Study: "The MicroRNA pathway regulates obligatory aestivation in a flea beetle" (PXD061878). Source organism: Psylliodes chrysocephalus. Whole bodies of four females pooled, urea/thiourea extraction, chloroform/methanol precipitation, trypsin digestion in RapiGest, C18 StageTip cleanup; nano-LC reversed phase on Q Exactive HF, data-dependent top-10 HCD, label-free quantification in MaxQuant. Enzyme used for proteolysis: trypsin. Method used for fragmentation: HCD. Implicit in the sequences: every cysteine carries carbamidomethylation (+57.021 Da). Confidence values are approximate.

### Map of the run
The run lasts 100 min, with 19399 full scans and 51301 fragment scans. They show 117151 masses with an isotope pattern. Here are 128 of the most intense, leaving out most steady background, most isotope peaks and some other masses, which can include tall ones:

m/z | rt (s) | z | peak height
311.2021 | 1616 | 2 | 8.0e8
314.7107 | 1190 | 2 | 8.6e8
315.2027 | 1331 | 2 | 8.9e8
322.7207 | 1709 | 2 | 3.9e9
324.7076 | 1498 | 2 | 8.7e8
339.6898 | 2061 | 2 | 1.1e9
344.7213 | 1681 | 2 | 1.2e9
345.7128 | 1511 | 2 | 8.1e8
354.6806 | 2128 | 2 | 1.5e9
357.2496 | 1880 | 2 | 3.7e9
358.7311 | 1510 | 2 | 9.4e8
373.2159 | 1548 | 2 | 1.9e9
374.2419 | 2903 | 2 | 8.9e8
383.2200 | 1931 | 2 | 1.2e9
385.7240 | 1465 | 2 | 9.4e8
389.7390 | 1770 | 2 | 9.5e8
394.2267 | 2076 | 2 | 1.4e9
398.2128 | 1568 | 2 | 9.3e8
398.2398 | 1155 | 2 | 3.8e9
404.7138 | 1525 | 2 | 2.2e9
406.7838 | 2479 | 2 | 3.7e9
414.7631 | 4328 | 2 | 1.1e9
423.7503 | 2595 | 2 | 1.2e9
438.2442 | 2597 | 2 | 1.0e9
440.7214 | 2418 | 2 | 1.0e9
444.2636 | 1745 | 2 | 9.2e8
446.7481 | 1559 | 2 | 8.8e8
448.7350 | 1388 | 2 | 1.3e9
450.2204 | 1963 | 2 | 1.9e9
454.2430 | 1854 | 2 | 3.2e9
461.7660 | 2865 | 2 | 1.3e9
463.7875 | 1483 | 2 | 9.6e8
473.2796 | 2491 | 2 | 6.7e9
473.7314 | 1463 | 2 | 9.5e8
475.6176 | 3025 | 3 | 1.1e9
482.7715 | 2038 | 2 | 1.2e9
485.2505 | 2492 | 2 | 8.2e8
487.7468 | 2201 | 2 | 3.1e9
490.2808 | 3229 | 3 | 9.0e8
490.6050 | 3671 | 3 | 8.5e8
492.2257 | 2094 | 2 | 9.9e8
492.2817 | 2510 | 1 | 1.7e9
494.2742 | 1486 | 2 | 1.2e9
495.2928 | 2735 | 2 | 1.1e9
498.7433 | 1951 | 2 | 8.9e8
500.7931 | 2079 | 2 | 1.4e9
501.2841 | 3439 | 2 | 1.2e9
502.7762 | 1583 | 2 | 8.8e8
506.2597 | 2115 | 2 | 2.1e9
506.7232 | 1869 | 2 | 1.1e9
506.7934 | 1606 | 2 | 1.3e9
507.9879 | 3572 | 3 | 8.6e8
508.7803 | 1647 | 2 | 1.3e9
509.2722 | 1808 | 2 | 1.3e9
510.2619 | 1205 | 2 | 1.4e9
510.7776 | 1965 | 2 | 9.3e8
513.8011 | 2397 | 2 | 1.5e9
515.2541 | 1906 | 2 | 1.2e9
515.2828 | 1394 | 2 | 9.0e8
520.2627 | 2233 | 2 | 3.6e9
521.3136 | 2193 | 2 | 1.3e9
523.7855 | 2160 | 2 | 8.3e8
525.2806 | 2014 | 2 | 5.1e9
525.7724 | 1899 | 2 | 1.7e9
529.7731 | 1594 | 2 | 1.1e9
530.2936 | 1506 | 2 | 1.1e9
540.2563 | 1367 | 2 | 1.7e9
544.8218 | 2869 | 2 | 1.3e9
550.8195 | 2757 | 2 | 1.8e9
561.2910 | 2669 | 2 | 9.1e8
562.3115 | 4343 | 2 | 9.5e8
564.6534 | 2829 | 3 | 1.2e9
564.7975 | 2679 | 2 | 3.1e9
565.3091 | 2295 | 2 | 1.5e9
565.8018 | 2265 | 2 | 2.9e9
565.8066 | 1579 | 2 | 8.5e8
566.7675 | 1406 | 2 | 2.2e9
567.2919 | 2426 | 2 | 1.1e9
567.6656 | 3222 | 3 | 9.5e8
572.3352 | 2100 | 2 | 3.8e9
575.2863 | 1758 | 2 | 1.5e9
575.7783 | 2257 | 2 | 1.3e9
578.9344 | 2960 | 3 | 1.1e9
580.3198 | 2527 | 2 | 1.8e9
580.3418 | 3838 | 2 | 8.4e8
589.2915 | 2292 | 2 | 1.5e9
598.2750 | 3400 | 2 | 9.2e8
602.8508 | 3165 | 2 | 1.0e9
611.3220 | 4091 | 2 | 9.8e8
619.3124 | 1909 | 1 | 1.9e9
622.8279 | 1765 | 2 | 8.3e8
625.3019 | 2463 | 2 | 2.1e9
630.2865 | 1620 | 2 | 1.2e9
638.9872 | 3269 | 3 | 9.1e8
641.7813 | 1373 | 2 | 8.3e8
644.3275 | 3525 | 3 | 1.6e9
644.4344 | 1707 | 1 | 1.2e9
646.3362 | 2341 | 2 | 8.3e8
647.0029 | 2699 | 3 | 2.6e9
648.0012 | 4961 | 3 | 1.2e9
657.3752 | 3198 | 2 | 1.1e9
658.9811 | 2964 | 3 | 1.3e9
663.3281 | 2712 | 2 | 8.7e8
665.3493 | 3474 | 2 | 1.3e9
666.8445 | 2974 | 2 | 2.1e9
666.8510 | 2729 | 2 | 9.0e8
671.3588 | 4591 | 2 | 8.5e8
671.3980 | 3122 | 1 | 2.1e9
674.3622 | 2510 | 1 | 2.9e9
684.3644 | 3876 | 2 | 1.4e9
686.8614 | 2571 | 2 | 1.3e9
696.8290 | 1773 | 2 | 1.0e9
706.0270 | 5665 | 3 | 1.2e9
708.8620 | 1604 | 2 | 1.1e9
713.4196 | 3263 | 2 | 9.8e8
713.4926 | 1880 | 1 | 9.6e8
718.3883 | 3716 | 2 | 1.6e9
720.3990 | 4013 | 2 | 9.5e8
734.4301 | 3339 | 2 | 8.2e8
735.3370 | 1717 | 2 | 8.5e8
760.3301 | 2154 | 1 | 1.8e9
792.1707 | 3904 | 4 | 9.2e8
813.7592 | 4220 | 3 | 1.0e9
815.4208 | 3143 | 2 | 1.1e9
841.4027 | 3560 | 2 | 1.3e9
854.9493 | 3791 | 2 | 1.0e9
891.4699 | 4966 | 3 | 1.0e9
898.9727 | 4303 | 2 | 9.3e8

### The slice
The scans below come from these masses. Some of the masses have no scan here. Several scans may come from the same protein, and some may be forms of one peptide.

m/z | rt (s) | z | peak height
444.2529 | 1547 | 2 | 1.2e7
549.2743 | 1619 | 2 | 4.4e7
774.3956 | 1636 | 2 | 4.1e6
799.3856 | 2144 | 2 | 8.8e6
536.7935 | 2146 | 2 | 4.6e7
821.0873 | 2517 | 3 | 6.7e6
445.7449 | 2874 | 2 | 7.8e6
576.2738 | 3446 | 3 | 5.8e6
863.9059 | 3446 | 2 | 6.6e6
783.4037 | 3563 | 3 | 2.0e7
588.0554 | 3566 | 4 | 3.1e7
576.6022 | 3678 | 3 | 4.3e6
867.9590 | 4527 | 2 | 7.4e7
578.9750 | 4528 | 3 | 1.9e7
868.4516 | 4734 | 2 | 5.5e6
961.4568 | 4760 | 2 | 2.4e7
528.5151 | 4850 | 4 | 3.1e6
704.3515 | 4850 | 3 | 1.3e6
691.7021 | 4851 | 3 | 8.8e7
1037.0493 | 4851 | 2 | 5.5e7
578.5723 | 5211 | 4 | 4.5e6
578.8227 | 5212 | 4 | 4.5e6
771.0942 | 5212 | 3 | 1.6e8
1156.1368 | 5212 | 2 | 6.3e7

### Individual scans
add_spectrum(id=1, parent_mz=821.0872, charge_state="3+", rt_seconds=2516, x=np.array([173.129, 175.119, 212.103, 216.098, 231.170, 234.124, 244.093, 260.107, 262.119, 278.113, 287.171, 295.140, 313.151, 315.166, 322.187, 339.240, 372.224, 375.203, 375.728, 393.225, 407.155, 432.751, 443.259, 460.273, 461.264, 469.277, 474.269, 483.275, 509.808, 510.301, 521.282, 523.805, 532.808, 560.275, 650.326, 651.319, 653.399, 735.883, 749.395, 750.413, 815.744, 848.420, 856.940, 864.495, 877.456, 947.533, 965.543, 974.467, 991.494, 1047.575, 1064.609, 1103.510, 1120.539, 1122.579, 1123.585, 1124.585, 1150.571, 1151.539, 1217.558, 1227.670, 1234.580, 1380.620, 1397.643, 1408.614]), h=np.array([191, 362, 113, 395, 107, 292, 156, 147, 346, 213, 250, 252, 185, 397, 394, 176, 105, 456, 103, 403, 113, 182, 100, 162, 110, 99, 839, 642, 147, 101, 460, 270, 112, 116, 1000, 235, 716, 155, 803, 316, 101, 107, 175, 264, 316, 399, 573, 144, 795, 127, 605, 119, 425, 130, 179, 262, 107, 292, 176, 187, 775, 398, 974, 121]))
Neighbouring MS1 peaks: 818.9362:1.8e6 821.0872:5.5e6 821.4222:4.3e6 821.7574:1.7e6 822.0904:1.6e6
Peptide call: SGAVKPLPNTVYNENQVEQAFR
Est. probability: 99%
Interpreted peaks: 175.12 [y(1)] | 212.10 [internal-PN] | 216.10 [b(3)] | 244.09 [internal-NE] | 278.11 [internal-YN] | 287.17 [a(4)] | 295.14 [internal-PNT-H2O] | 313.15 [internal-PNT] | 315.17 [b(4)] | 322.19 [y(2)] | 339.24 [internal-KPL] | 375.20 [y(6)(2+)] | 375.73 [b(8)(2+)] | 393.23 [y(3)] | 407.16 [internal-YNE] | 432.75 [b(9)(2+)] | 443.26 [b(5)] | 474.27 [b(10)-H2O(2+)] | 483.28 [b(10)(2+)] | 521.28 [y(4)] | 523.81 [b(11)-H2O(2+)] | 532.81 [b(11)(2+)] | 650.33 [y(5)] | 653.40 [b(7)] | 735.88 [b(14)(2+)] | 749.40 [y(6)] | 848.42 [b(16)-NH3(2+)] | 856.94 [b(16)(2+)] | 864.50 [b(9)] | 877.46 [y(7)] | 947.53 [b(10)-H2O] | 965.54 [b(10)] | 974.47 [y(8)-NH3] | 991.49 [y(8)] | 1047.58 [b(11)-NH3] | 1064.61 [b(11)] | 1103.51 [y(9)-NH3] | 1120.54 [y(9)] | 1123.59 [y(19)(2+)] | 1217.56 [y(10)-NH3] | 1227.67 [b(12)] | 1234.58 [y(10)] | 1380.62 [y(11)-NH3] | 1397.64 [y(11)]

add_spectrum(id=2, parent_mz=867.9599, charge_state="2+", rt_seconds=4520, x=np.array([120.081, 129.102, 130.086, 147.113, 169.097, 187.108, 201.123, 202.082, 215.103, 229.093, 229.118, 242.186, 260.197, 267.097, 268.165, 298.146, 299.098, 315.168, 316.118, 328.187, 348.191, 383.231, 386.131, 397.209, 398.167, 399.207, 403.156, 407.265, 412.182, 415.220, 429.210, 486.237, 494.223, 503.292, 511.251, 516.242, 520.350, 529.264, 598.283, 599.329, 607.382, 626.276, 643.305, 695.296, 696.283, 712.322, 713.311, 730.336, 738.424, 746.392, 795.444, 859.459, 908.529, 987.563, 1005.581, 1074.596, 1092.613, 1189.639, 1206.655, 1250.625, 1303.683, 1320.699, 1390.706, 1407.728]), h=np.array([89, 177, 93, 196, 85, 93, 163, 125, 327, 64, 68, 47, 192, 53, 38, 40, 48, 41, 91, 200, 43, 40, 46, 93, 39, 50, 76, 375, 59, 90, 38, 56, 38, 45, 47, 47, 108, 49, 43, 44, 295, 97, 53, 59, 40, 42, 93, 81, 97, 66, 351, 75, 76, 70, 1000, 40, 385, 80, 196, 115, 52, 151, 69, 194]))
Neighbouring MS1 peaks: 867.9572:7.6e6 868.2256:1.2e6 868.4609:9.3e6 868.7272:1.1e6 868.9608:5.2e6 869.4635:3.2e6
Peptide call: VDLSNNSPLGMSIFLK
Est. probability: 99%
Interpreted peaks: 120.08 [F immonium] | 129.10 [y(1)-H2O] | 130.09 [y(1)-NH3] | 147.11 [y(1)] | 187.11 [a(2)] | 201.12 [internal-LS] | 202.08 [internal-SN] | 215.10 [b(2)] | 229.09 [internal-NN] | 229.12 [internal-DL] | 242.19 [y(2)-H2O] | 260.20 [y(2)] | 268.17 [internal-PLG] | 315.17 [internal-LSN] | 328.19 [b(3)] | 348.19 [internal-SIF] | 397.21 [b(4)-H2O] | 399.21 [internal-PLGM] | 403.16 [internal-SNNS] | 407.27 [y(3)] | 415.22 [b(4)] | 429.21 [internal-LSNN] | 486.24 [internal-PLGMS] | 503.29 [y(9)(2+)] | 511.25 [b(5)-H2O] | 520.35 [y(4)] | 529.26 [b(5)] | 607.38 [y(5)] | 626.28 [b(6)-NH3] | 643.31 [b(6)] | 712.32 [b(7)-H2O] | 713.31 [b(7)-NH3] | 730.34 [b(7)] | 738.42 [y(6)] | 795.44 [y(7)] | 908.53 [y(8)] | 987.56 [y(9)-H2O] | 1005.58 [y(9)] | 1074.60 [y(10)-H2O] | 1092.61 [y(10)] | 1189.64 [y(11)-NH3] | 1206.66 [y(11)] | 1303.68 [y(12)-NH3] | 1320.70 [y(12)] | 1390.71 [y(13)-NH3] | 1407.73 [y(13)]

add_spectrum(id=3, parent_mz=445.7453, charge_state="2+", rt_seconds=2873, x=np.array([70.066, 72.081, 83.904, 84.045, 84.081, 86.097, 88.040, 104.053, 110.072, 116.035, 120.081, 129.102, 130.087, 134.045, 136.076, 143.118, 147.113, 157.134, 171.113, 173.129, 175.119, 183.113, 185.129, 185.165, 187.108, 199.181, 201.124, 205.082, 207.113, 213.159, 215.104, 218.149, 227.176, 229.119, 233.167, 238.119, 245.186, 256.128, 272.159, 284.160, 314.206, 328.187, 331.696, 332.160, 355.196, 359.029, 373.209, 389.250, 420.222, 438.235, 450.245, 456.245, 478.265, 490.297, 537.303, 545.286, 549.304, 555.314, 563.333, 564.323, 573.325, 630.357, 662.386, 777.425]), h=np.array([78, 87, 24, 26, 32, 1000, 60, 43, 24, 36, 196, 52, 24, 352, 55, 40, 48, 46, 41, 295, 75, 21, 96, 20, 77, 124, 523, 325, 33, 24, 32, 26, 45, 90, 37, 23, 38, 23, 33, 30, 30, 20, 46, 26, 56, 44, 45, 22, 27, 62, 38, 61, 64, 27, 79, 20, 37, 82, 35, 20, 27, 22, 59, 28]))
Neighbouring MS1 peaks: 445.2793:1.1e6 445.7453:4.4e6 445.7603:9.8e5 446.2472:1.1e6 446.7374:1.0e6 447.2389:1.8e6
Peptide call: SLATTVLAD
Est. probability: 99%
Interpreted peaks: 72.08 [V immonium] | 86.10 [L/I immonium] | 88.04 [D immonium] | 116.04 [y(1)-H2O] | 134.05 [y(1)] | 157.13 [internal-LA-CO] | 173.13 [a(2)] | 183.11 [b(2)-H2O] | 185.13 [internal-LA] | 185.17 [internal-VL-CO] | 201.12 [b(2)] | 205.08 [y(2)] | 213.16 [internal-VL] | 272.16 [b(3)] | 314.21 [internal-TVL] | 355.20 [b(4)-H2O] | 373.21 [b(4)] | 456.25 [b(5)-H2O] | 555.31 [b(6)-H2O] | 573.33 [b(6)]

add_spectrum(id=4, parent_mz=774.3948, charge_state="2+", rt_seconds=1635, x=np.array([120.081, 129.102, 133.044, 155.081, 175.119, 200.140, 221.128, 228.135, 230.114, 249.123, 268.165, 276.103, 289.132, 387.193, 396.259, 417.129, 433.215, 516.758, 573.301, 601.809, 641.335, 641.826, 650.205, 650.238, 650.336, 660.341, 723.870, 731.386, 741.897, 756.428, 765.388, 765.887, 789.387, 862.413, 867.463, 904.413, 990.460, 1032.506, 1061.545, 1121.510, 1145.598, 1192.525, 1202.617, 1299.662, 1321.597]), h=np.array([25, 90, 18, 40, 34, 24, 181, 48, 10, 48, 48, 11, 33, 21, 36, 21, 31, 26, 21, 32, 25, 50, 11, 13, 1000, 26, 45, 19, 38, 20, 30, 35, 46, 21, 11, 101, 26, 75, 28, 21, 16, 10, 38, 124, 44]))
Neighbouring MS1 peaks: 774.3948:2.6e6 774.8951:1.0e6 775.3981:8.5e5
Peptide call: TFPGLKDENIGNSR
Est. probability: 99%
Interpreted peaks: 120.08 [F immonium] | 155.08 [internal-PG] | 175.12 [y(1)] | 200.14 [internal-NI-CO] | 221.13 [a(2)] | 228.14 [internal-NI] | 249.12 [b(2)] | 268.17 [internal-PGL] | 396.26 [internal-PGLK] | 433.22 [y(4)] | 516.76 [y(9)(2+)] | 573.30 [y(10)(2+)] | 601.81 [y(11)(2+)] | 641.34 [y(12)-H2O(2+)] | 641.83 [y(12)-NH3(2+)] | 650.34 [y(12)(2+)] | 660.34 [y(6)] | 723.87 [y(13)(2+)] | 765.39 [prec-H2O(2+)] | 765.89 [prec-NH3(2+)] | 789.39 [y(7)] | 904.41 [y(8)] | 1032.51 [y(9)] | 1145.60 [y(10)] | 1202.62 [y(11)] | 1299.66 [y(12)]

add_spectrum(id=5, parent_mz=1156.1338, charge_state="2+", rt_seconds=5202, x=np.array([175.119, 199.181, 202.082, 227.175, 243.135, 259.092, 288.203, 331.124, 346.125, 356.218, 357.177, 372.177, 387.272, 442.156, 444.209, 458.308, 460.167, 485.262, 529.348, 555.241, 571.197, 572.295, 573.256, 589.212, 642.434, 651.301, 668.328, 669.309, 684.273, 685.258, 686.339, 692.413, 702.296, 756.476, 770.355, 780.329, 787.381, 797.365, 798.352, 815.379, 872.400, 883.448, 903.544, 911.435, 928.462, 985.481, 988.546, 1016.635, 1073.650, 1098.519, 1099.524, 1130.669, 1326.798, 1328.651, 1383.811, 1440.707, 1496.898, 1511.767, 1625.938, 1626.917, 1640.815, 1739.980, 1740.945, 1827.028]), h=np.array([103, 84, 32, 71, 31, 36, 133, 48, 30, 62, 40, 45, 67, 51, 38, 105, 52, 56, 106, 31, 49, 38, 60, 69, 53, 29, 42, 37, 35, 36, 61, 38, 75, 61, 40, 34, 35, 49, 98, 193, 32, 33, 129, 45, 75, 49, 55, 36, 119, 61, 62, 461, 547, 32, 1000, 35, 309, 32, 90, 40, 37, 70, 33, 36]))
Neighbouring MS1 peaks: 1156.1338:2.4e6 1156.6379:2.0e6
Peptide call: LIEESNELGPVGGIFNLAAVLR
Est. probability: 99%
Interpreted peaks: 175.12 [y(1)] | 199.18 [a(2)] | 202.08 [internal-SN] | 227.18 [b(2)] | 243.14 [internal-IE] | 259.09 [internal-EE] | 288.20 [y(2)] | 331.12 [internal-ESN] | 346.13 [internal-EES] | 356.22 [b(3)] | 357.18 [internal-NEL] | 372.18 [internal-IEE] | 387.27 [y(3)] | 444.21 [internal-SNEL] | 458.31 [y(4)] | 460.17 [internal-EESN] | 485.26 [b(4)] | 529.35 [y(5)] | 572.30 [b(5)] | 642.43 [y(6)] | 668.33 [b(6)-H2O] | 669.31 [b(6)-NH3] | 686.34 [b(6)] | 692.41 [y(14)(2+)] | 756.48 [y(7)] | 787.38 [a(7)] | 797.37 [b(7)-H2O] | 798.35 [b(7)-NH3] | 815.38 [b(7)] | 903.54 [y(8)] | 911.44 [b(8)-NH3] | 928.46 [b(8)] | 985.48 [b(9)] | 1016.64 [y(9)] | 1073.65 [y(10)] | 1130.67 [y(11)] | 1326.80 [y(13)] | 1383.81 [y(14)] | 1496.90 [y(15)] | 1625.94 [y(16)] | 1739.98 [y(17)] | 1827.03 [y(18)]

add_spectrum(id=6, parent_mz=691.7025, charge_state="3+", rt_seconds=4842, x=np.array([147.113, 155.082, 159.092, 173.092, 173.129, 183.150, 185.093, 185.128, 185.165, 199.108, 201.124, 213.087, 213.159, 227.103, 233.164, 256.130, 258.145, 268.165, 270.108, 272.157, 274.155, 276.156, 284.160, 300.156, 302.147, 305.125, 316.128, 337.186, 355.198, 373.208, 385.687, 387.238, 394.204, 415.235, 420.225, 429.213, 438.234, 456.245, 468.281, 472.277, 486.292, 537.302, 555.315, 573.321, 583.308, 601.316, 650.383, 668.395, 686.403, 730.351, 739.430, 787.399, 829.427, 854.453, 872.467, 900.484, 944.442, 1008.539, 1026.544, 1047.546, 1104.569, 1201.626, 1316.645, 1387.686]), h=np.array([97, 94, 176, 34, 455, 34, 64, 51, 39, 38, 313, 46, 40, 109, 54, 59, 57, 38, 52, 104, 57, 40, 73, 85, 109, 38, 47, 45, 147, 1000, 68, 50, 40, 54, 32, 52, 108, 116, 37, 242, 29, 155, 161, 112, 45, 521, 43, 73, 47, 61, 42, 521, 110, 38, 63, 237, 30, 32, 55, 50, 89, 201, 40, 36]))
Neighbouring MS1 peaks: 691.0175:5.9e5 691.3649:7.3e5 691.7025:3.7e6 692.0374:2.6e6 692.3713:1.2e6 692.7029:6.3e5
Against scan 3, this peptide measures about 1182.61 Da heavier. Recurring here: scan 3's b(2), b(3), b(4) and b(6). Moved by the same mass: scan 3's y(1) to 1316.65 (y(11) here), y(2) to 1387.69 (y(12) here).
Peptide call: SLATTVLADPGFLWEVPEK
Est. probability: 99%
Interpreted peaks: 147.11 [y(1)] | 155.08 [internal-PG] | 159.09 [W immonium] | 173.09 [internal-AT] | 173.13 [a(2)] | 185.09 [internal-DP-CO] | 185.13 [internal-LA] | 185.17 [internal-VL-CO] | 199.11 [internal-PE-CO] | 201.12 [b(2)] | 213.09 [internal-DP] | 213.16 [internal-VL] | 227.10 [internal-PE] | 258.15 [y(2)-H2O] | 270.11 [internal-DPG] | 272.16 [b(3)] | 276.16 [y(2)] | 300.16 [internal-LAD] | 302.15 [internal-PGF] | 316.13 [internal-WE] | 355.20 [b(4)-H2O] | 373.21 [b(4)] | 385.69 [y(6)-NH3(2+)] | 394.20 [y(6)(2+)] | 415.24 [internal-PGFL] | 429.21 [internal-LWE] | 456.25 [b(5)-H2O] | 472.28 [y(4)] | 555.32 [b(6)-H2O] | 573.32 [b(6)] | 583.31 [y(5)-H2O] | 601.32 [y(5)] | 668.40 [b(7)-H2O] | 686.40 [b(7)] | 730.35 [internal-PGFLWE] | 739.43 [b(8)-H2O] | 787.40 [y(6)] | 854.45 [b(9)-H2O] | 872.47 [b(9)] | 900.48 [y(7)] | 1008.54 [b(11)-H2O] | 1026.54 [b(11)] | 1047.55 [y(8)] | 1104.57 [y(9)] | 1201.63 [y(10)] | 1316.65 [y(11)] | 1387.69 [y(12)]

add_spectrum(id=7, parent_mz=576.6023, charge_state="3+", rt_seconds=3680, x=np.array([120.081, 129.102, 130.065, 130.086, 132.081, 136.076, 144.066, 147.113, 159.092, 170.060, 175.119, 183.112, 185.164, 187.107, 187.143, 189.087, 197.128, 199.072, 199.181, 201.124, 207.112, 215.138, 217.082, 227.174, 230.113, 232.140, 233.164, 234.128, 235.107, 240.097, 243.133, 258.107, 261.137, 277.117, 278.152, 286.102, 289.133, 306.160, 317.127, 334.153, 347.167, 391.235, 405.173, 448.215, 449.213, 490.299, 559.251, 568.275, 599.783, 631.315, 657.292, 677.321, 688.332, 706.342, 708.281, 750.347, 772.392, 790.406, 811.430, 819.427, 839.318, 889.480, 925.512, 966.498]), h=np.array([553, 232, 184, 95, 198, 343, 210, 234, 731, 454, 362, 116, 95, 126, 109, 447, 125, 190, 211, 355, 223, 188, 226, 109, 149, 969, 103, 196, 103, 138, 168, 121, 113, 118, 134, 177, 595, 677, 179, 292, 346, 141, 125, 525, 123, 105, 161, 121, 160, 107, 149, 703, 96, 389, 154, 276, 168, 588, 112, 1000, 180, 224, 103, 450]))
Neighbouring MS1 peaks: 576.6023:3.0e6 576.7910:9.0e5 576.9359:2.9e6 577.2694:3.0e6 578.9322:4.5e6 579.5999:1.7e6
Peptide call: DTSFEQMVLTQTN(+0.98)GR
Est. probability: 99%
Interpreted peaks: 120.08 [F immonium] | 175.12 [y(1)] | 189.09 [a(2)] | 199.07 [b(2)-H2O] | 217.08 [b(2)] | 232.14 [y(2)] | 286.10 [b(3)-H2O] | 347.17 [y(3)] | 448.22 [y(4)] | 559.25 [y(5)-NH3] | 677.32 [y(6)] | 708.28 [b(6)] | 772.39 [y(7)-H2O] | 790.41 [y(7)] | 839.32 [b(7)] | 889.48 [y(8)]

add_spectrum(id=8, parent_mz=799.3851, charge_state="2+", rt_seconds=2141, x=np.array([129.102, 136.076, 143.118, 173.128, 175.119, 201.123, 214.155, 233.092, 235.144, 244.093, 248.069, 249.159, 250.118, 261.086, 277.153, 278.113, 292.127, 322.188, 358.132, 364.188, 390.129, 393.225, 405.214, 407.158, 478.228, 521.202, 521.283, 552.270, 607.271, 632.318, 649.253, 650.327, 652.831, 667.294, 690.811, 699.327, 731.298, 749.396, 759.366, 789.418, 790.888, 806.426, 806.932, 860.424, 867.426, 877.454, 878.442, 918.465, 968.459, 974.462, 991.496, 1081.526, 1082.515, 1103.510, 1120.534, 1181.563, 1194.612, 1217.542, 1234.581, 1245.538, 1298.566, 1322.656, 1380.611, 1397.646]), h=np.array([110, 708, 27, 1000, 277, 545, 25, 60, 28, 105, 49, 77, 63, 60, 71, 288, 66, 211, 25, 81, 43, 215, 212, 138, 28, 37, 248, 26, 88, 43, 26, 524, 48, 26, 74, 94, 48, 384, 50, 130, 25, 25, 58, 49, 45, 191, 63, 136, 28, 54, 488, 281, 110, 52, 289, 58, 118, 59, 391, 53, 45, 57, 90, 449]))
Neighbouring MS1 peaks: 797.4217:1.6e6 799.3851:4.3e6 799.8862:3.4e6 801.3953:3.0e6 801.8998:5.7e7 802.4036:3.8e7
Against scan 1, this peptide measures about 863.48 Da lighter. Recurring here: that scan's y(4), y(5), y(6), y(7), y(8), y(9), y(10) and y(11). Shifted by that mass: that scan's b(11) to 201.12 (b(2) here), b(12) to 364.19 (b(3) here).
Peptide call: TVYNENQVEQAFR
Est. probability: 99%
Interpreted peaks: 136.08 [Y immonium] | 173.13 [a(2)] | 175.12 [y(1)] | 201.12 [b(2)] | 244.09 [internal-NE] | 250.12 [internal-YN-CO] | 278.11 [internal-YN] | 322.19 [y(2)] | 364.19 [b(3)] | 393.23 [y(3)] | 407.16 [internal-YNE] | 478.23 [b(4)] | 521.20 [internal-YNEN] | 521.28 [y(4)] | 607.27 [b(5)] | 632.32 [y(5)-H2O] | 650.33 [y(5)] | 690.81 [y(11)-NH3(2+)] | 699.33 [y(11)(2+)] | 749.40 [y(6)] | 860.42 [y(7)-NH3] | 877.45 [y(7)] | 974.46 [y(8)-NH3] | 991.50 [y(8)] | 1103.51 [y(9)-NH3] | 1120.53 [y(9)] | 1234.58 [y(10)] | 1380.61 [y(11)-NH3] | 1397.65 [y(11)]

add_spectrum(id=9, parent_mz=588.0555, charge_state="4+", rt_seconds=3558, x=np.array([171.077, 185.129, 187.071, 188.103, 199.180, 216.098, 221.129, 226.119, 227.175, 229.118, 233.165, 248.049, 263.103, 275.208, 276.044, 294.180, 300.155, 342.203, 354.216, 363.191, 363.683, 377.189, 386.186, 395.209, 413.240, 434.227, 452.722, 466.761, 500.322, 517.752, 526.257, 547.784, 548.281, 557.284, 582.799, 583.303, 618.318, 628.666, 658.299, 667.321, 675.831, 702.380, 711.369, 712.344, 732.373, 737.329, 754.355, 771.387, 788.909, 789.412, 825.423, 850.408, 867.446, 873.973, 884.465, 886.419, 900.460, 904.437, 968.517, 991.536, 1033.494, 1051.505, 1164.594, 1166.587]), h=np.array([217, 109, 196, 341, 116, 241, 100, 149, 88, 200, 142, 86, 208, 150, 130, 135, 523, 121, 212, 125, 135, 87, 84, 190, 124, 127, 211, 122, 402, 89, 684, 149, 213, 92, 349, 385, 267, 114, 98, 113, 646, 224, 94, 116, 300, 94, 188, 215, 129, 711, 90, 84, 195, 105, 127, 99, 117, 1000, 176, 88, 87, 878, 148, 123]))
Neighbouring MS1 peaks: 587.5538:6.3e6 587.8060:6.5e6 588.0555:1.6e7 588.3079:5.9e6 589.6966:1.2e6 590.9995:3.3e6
Peptide call: NTTFHGILLDALFDSDSPQKK as its M+2 isotope
Est. probability: 99%
Interpreted peaks: 185.13 [internal-AL] | 187.07 [internal-DA] | 188.10 [a(2)] | 199.18 [internal-IL-CO] | 216.10 [b(2)] | 226.12 [internal-PQ] | 227.18 [internal-IL] | 229.12 [internal-LD] | 263.10 [internal-FD] | 275.21 [y(2)] | 294.18 [y(5)(2+)] | 300.16 [internal-LDA] | 342.20 [internal-LLD] | 354.22 [internal-PQK] | 377.19 [b(7)-H2O(2+)] | 395.21 [y(7)(2+)] | 413.24 [internal-LLDA] | 434.23 [b(8)-NH3(2+)] | 452.72 [y(8)(2+)] | 500.32 [y(4)] | 526.26 [y(9)(2+)] | 547.78 [b(10)-H2O(2+)] | 548.28 [b(10)-NH3(2+)] | 582.80 [y(10)(2+)] | 583.30 [prec-NH3(4+)] | 618.32 [y(11)(2+)] | 628.67 [y(17)(3+)] | 658.30 [b(6)] | 667.32 [y(12)-NH3(2+)] | 675.83 [y(12)(2+)] | 702.38 [y(6)] | 711.37 [y(19)(3+)] | 732.37 [y(13)(2+)] | 754.36 [b(7)-NH3] | 771.39 [b(7)] | 788.91 [y(14)(2+)] | 789.41 [y(7)] | 867.45 [b(8)-NH3] | 873.97 [y(16)(2+)] | 884.47 [b(8)] | 886.42 [y(8)-H2O] | 904.44 [y(8)] | 1033.49 [y(9)-H2O] | 1051.51 [y(9)] | 1164.59 [y(10)] | 1166.59 [b(11)-NH3]

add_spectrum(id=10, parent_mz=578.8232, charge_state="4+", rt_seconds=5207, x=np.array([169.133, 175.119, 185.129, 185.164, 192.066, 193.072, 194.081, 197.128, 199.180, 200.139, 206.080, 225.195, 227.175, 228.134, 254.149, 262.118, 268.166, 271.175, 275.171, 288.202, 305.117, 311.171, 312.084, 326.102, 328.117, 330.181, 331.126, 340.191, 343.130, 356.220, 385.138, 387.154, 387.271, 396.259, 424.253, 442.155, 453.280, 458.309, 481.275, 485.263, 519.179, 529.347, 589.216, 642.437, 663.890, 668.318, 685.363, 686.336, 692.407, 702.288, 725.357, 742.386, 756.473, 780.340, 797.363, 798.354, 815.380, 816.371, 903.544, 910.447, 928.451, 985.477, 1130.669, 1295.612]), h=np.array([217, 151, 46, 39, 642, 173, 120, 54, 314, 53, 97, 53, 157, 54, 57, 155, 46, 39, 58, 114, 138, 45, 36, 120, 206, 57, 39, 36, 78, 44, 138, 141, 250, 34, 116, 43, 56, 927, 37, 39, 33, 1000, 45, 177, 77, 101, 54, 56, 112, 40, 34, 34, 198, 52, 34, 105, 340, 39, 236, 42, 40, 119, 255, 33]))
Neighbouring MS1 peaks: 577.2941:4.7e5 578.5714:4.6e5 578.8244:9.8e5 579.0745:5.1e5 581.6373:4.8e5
Peptide call: LIEESNELGPVGGIFNLAAVLR as its M+1 isotope
Est. probability: 99%
Interpreted peaks: 169.13 [internal-PV-CO] | 175.12 [y(1)] | 185.13 [internal-LA] | 197.13 [internal-PV] | 199.18 [a(2)] | 200.14 [internal-NL-CO] | 227.18 [b(2)] | 228.13 [internal-NL] | 254.15 [internal-GPV] | 262.12 [internal-FN] | 268.17 [internal-LGP] | 271.18 [y(2)-NH3] | 288.20 [y(2)] | 311.17 [internal-GPVG] | 331.13 [internal-ESN] | 356.22 [b(3)] | 387.27 [y(3)] | 424.25 [internal-PVGGI] | 458.31 [y(4)] | 485.26 [b(4)] | 529.35 [y(5)] | 642.44 [y(6)] | 663.89 [y(13)(2+)] | 668.32 [b(6)-H2O] | 686.34 [b(6)] | 692.41 [y(14)(2+)] | 756.47 [y(7)] | 797.36 [b(7)-H2O] | 798.35 [b(7)-NH3] | 815.38 [b(7)] | 903.54 [y(8)] | 910.45 [b(8)-H2O] | 928.45 [b(8)] | 985.48 [b(9)] | 1130.67 [y(11)]

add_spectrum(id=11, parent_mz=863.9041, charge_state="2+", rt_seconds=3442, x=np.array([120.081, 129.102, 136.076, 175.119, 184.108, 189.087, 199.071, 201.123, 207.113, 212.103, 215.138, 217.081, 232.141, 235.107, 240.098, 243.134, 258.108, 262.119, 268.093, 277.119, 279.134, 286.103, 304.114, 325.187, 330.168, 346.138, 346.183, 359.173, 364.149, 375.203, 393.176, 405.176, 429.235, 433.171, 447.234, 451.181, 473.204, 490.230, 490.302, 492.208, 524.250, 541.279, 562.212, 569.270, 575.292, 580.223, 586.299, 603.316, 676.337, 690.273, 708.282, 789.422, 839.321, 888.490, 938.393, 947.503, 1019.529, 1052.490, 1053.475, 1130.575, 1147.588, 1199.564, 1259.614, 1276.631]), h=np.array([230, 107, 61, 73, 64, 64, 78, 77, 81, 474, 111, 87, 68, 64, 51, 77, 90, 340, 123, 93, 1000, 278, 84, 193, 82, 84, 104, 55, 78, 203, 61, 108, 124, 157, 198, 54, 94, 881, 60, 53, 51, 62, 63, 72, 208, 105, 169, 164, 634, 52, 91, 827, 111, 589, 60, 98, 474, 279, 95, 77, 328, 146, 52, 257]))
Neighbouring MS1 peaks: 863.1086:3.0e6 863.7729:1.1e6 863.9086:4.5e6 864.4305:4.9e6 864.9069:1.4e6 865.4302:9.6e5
Against scan 7, the neutral mass is about 0.99 Da lighter. Recurring here: that scan's b(2), b(6), b(7), y(1) and y(2). Shifted by that mass: scan 7's y(3) to 346.18, y(4) to 447.23, y(6) to 676.34, y(7) to 789.42, y(8) to 888.49.
Peptide call: DTSFEQMVLTQTNGR
Est. probability: 99%
Interpreted peaks: 120.08 [F immonium] | 175.12 [y(1)] | 189.09 [a(2)] | 199.07 [b(2)-H2O] | 207.11 [internal-SF-CO] | 215.14 [internal-LT] | 217.08 [b(2)] | 232.14 [y(2)] | 235.11 [internal-SF] | 240.10 [internal-EQ-H2O] | 258.11 [internal-EQ] | 277.12 [internal-FE] | 286.10 [b(3)-H2O] | 304.11 [b(3)] | 346.14 [internal-SFE-H2O] | 346.18 [y(3)] | 359.17 [internal-QMV] | 364.15 [internal-SFE] | 405.18 [internal-FEQ] | 433.17 [b(4)-H2O] | 447.23 [y(4)] | 451.18 [b(4)] | 492.21 [internal-SFEQ] | 562.21 [b(5)-H2O] | 575.29 [y(5)] | 580.22 [b(5)] | 676.34 [y(6)] | 690.27 [b(6)-H2O] | 708.28 [b(6)] | 789.42 [y(7)] | 839.32 [b(7)] | 888.49 [y(8)] | 938.39 [b(8)] | 1019.53 [y(9)] | 1130.58 [y(10)-NH3] | 1147.59 [y(10)] | 1259.61 [y(11)-NH3] | 1276.63 [y(11)]

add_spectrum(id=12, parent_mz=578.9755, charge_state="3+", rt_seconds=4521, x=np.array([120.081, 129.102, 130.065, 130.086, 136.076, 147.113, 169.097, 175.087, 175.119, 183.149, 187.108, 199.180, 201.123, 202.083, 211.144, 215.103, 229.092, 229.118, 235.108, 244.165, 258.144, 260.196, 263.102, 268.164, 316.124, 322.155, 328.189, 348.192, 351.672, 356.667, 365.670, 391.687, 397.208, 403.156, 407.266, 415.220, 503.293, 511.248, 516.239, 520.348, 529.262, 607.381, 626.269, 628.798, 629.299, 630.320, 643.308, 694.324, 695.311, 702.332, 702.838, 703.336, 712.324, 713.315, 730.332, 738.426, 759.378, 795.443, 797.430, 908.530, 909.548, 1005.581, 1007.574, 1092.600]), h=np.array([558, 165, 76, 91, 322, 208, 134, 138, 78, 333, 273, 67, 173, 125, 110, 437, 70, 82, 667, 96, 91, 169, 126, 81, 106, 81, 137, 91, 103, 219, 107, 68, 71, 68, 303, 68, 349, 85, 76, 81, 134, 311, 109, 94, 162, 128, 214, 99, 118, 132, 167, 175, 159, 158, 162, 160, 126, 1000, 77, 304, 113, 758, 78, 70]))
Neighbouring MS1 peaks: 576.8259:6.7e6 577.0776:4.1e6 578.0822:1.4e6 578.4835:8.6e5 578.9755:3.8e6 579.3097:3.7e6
The same neutral mass as scan 2, at another charge and at about the same time. Recurring here: scan 2's y(4), y(5), y(6), y(7), y(8), y(9), y(9)(2+) and y(10).
Peptide call: VDLSNNSPLGMSIFLK
Est. probability: 99%
Interpreted peaks: 120.08 [F immonium] | 129.10 [y(1)-H2O] | 130.09 [y(1)-NH3] | 147.11 [y(1)] | 183.15 [internal-PL-CO] | 187.11 [a(2)] | 201.12 [internal-LS] | 202.08 [internal-SN] | 211.14 [internal-PL] | 215.10 [b(2)] | 229.09 [internal-NN] | 229.12 [internal-DL] | 260.20 [y(2)] | 268.16 [internal-PLG] | 316.12 [internal-SNN] | 328.19 [b(3)] | 348.19 [internal-SIF] | 397.21 [b(4)-H2O] | 403.16 [internal-SNNS] | 407.27 [y(3)] | 415.22 [b(4)] | 503.29 [y(9)(2+)] | 511.25 [b(5)-H2O] | 520.35 [y(4)] | 529.26 [b(5)] | 607.38 [y(5)] | 626.27 [b(6)-NH3] | 643.31 [b(6)] | 712.32 [b(7)-H2O] | 713.32 [b(7)-NH3] | 730.33 [b(7)] | 738.43 [y(6)] | 795.44 [y(7)] | 908.53 [y(8)] | 1005.58 [y(9)] | 1092.60 [y(10)]

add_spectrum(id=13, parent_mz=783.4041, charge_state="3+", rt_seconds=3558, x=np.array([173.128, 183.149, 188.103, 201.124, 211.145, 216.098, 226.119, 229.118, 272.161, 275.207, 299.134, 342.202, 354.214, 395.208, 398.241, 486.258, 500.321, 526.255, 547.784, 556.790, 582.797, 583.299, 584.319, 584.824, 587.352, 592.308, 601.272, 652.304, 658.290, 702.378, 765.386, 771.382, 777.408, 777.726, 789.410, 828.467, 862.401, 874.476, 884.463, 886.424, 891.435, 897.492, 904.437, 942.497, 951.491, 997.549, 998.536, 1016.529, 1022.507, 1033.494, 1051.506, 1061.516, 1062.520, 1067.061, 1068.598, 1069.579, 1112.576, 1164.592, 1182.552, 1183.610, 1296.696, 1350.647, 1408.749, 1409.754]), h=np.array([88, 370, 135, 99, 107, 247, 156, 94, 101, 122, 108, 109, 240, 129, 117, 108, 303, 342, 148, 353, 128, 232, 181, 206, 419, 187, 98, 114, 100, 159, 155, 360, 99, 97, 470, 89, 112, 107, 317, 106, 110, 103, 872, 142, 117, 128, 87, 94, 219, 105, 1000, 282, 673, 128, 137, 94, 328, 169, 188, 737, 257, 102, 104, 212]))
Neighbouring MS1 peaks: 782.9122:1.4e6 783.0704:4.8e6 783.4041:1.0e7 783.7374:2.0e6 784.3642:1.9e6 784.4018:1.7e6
Peptide call: NTTFHGILLDALFDSDSPQKK as its M+1 isotope
Est. probability: 99%
Interpreted peaks: 188.10 [a(2)] | 201.12 [internal-LD-CO] | 216.10 [b(2)] | 226.12 [internal-PQ] | 229.12 [internal-LD] | 275.21 [y(2)] | 299.13 [b(3)-H2O] | 342.20 [internal-LLD] | 354.21 [internal-PQK] | 395.21 [y(7)(2+)] | 500.32 [y(4)] | 526.26 [y(9)(2+)] | 547.78 [b(10)-H2O(2+)] | 556.79 [b(10)(2+)] | 582.80 [y(10)(2+)] | 583.30 [b(11)-H2O(2+)] | 587.35 [y(5)] | 592.31 [b(11)(2+)] | 601.27 [b(5)] | 658.29 [b(6)] | 702.38 [y(6)] | 771.38 [b(7)] | 789.41 [y(7)] | 884.46 [b(8)] | 886.42 [y(8)-H2O] | 904.44 [y(8)] | 942.50 [y(17)(2+)] | 997.55 [b(9)] | 1033.49 [y(9)-H2O] | 1051.51 [y(9)] | 1112.58 [b(10)] | 1164.59 [y(10)] | 1183.61 [b(11)] | 1296.70 [b(12)] | 1350.65 [y(12)]

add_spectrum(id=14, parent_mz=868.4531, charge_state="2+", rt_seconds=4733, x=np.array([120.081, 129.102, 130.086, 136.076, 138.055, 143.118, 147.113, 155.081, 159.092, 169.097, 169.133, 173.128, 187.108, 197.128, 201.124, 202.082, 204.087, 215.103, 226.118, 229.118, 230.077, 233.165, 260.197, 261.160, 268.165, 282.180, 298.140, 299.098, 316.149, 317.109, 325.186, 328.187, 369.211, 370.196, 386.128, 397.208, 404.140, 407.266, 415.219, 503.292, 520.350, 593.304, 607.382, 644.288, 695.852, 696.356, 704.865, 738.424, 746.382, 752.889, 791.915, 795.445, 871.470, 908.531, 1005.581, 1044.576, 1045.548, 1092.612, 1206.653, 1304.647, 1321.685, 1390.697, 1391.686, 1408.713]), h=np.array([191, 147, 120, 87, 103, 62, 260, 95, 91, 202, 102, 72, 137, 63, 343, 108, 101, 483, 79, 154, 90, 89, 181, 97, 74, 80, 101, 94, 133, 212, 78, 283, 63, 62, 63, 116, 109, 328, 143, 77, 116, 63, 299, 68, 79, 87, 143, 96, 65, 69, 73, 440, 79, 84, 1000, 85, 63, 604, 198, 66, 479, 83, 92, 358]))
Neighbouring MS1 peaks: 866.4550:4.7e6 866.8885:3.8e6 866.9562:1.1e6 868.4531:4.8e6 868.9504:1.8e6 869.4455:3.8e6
Against scan 2, this peptide measures about 0.99 Da heavier. The peaks in common include scan 2's y(5), y(6), y(7), y(8), y(9), y(9)(2+), y(10) and y(11). Shifted by that mass: scan 2's b(6) to 644.29, y(12) to 1321.69, y(13) to 1408.71.
Peptide call: VDLSN(+0.98)NSPLGMSIFLK
Est. probability: 90%
Competing matches: VDLSNN(+0.98)SPLGMSIFLK, 5%
Positional isomers that this scan does not fully resolve.
Interpreted peaks, taking the likeliest candidate: 120.08 [F immonium] | 129.10 [y(1)-H2O] | 130.09 [y(1)-NH3] | 147.11 [y(1)] | 173.13 [internal-LS-CO] | 187.11 [a(2)] | 201.12 [internal-LS] | 202.08 [internal-NS] | 215.10 [b(2)] | 229.12 [internal-DL] | 230.08 [internal-N(+0.98)N] | 233.17 [internal-IF-CO] | 260.20 [y(2)] | 261.16 [internal-IF] | 268.17 [internal-PLG] | 298.14 [internal-DLS-H2O] | 299.10 [internal-SN(+0.98)N-H2O] | 316.15 [internal-DLS] | 317.11 [internal-SN(+0.98)N] | 328.19 [b(3)] | 397.21 [b(4)-H2O] | 404.14 [internal-SN(+0.98)NS] | 407.27 [y(3)] | 415.22 [b(4)] | 503.29 [y(9)(2+)] | 520.35 [y(4)] | 607.38 [y(5)] | 644.29 [b(6)] | 695.85 [y(13)-H2O(2+)] | 696.36 [y(13)-H2O(2+) M+1] | 704.87 [y(13)(2+)] | 738.42 [y(6)] | 752.89 [y(14)-NH3(2+)] | 795.45 [y(7)] | 908.53 [y(8)] | 1005.58 [y(9)] | 1092.61 [y(10)] | 1206.65 [y(11)] | 1304.65 [y(12)-NH3] | 1321.69 [y(12)] | 1390.70 [y(13)-H2O] | 1391.69 [y(13)-NH3] | 1408.71 [y(13)]

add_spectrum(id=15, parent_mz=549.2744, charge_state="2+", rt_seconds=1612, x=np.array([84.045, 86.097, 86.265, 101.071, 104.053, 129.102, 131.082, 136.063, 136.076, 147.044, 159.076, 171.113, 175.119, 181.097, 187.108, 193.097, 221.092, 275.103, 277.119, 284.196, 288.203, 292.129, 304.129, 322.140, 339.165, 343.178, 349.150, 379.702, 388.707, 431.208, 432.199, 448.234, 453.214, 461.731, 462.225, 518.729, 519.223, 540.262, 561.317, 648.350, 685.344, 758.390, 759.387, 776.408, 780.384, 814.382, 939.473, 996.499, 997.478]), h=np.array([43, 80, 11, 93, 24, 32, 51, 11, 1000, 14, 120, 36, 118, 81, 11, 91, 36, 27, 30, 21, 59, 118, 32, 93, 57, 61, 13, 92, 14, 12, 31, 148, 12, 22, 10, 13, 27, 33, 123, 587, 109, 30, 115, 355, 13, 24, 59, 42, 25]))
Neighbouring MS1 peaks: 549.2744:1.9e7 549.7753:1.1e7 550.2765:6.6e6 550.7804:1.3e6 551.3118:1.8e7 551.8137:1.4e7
Peptide call: TGYQSLCIR
Est. probability: 99%
Interpreted peaks: 84.05 [Q-NH3 immonium] | 86.10 [L/I immonium] | 101.07 [Q immonium] | 131.08 [a(2)] | 136.08 [Y immonium] | 159.08 [b(2)] | 175.12 [y(1)] | 193.10 [internal-GY-CO] | 221.09 [internal-GY] | 288.20 [y(2)] | 292.13 [internal-YQ] | 304.13 [b(3)-H2O] | 322.14 [b(3)] | 349.15 [internal-GYQ] | 379.70 [y(6)-H2O(2+)] | 388.71 [y(6)(2+)] | 431.21 [y(3)-NH3] | 448.23 [y(3)] | 461.73 [y(7)-NH3(2+)] | 519.22 [b(5)-H2O] | 561.32 [y(4)] | 648.35 [y(5)] | 759.39 [y(6)-NH3] | 776.41 [y(6)] | 939.47 [y(7)] | 996.50 [y(8)]
Likely co-fragmented peptide: VAIEPGVPCR (2+), giving 171.11 [b(2)] | 284.20 [b(3)] | 432.20 [y(3)] | 685.34 [y(6)] | 814.38 [y(7)]

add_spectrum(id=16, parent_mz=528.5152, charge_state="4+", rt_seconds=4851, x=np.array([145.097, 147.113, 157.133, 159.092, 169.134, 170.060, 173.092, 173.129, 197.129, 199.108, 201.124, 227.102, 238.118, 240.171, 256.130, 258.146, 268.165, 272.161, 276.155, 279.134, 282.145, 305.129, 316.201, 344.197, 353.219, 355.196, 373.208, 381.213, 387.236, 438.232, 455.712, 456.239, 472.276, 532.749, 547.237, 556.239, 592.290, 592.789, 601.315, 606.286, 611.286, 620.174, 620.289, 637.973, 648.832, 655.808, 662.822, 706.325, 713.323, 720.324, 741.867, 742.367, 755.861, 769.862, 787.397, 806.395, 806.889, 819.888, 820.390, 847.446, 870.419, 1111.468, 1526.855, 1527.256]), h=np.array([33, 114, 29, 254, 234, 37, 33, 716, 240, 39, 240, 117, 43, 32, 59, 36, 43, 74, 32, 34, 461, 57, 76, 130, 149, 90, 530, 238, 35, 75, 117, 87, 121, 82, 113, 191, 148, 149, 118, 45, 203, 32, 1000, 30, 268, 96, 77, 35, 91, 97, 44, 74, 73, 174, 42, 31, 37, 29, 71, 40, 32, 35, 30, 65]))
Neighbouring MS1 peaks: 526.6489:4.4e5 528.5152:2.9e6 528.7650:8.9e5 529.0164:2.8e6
Compared with scan 6, this peptide measures about 37.95 Da heavier. The peaks in common include that scan's b(2), b(3), b(4), y(1), y(2), y(4), y(5) and y(6).
Peptide call: SLATTVLADPGFLWEVPEK and a calcium ion in place of two protons (+37.947 Da), position not fixed by the fragments
Est. probability: 90%
Interpreted peaks: 147.11 [y(1)] | 159.09 [W immonium] | 173.13 [a(2)] | 201.12 [b(2)] | 258.15 [y(2)-H2O] | 272.16 [b(3)] | 276.16 [y(2)] | 355.20 [b(4)-H2O] | 373.21 [b(4)] | 456.24 [b(5)-H2O] | 472.28 [y(4)] | 601.32 [y(5)] | 713.32 [y(12)(2+)] | 769.86 [y(13)(2+)] | 787.40 [y(6)]

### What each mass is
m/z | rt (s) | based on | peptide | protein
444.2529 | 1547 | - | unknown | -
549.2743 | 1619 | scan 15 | TGYQSLCIR | Fatty acid synthase (A0A9P0DBQ1)
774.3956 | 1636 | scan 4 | TFPGLKDENIGNSR | Fatty acid synthase (A0A9P0DBQ1)
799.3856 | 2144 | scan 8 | TVYNENQVEQAFR | Fatty acid synthase (A0A9P0DBQ1)
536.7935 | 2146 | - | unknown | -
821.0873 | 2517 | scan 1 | SGAVKPLPNTVYNENQVEQAFR | Fatty acid synthase (A0A9P0DBQ1)
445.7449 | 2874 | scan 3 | SLATTVLAD | Fatty acid synthase (A0A9P0DBQ1)
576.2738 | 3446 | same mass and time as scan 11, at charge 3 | DTSFEQMVLTQTNGR | Fatty acid synthase (A0A9P0DBQ1)
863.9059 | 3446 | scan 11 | DTSFEQMVLTQTNGR | Fatty acid synthase (A0A9P0DBQ1)
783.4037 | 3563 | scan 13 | NTTFHGILLDALFDSDSPQKK as its M+1 isotope | Fatty acid synthase (A0A9P0DBQ1)
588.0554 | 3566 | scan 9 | NTTFHGILLDALFDSDSPQKK as its M+2 isotope | Fatty acid synthase (A0A9P0DBQ1)
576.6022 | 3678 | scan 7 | DTSFEQMVLTQTN(+0.98)GR | Fatty acid synthase (A0A9P0DBQ1)
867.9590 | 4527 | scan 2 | VDLSNNSPLGMSIFLK | Fatty acid synthase (A0A9P0DBQ1)
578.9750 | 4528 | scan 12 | VDLSNNSPLGMSIFLK | Fatty acid synthase (A0A9P0DBQ1)
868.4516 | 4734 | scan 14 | VDLSN(+0.98)NSPLGMSIFLK (site uncertain) | Fatty acid synthase (A0A9P0DBQ1)
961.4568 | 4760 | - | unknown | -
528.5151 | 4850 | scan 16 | SLATTVLADPGFLWEVPEK plus a calcium ion in place of two protons (+37.947 Da), site not determined | Fatty acid synthase (A0A9P0DBQ1)
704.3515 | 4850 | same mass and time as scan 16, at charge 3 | SLATTVLADPGFLWEVPEK + a calcium ion in place of two protons (+37.947 Da) (site open) | Fatty acid synthase (A0A9P0DBQ1)
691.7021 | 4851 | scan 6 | SLATTVLADPGFLWEVPEK | Fatty acid synthase (A0A9P0DBQ1)
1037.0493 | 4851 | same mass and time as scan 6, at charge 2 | SLATTVLADPGFLWEVPEK | Fatty acid synthase (A0A9P0DBQ1)
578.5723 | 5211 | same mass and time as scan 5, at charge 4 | LIEESNELGPVGGIFNLAAVLR | Fatty acid synthase (A0A9P0DBQ1)
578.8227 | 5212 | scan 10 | LIEESNELGPVGGIFNLAAVLR as its M+1 isotope | Fatty acid synthase (A0A9P0DBQ1)
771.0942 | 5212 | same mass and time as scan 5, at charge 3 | LIEESNELGPVGGIFNLAAVLR | Fatty acid synthase (A0A9P0DBQ1)
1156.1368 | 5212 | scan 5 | LIEESNELGPVGGIFNLAAVLR | Fatty acid synthase (A0A9P0DBQ1)

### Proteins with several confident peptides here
- Scans 1, 2, 3, 4, 5, 6, 7, 8, 9, 10, 11, 12, 13, 14, 15 and 16: 10 peptides of Fatty acid synthase (PSYICH_LOCUS15116, A0A9P0DBQ1). These scans cover residues 1512-1530, 1602-1630, 1663-1699, 1711-1732, 1812-1820 and 1845-1866 of its 2380 residues.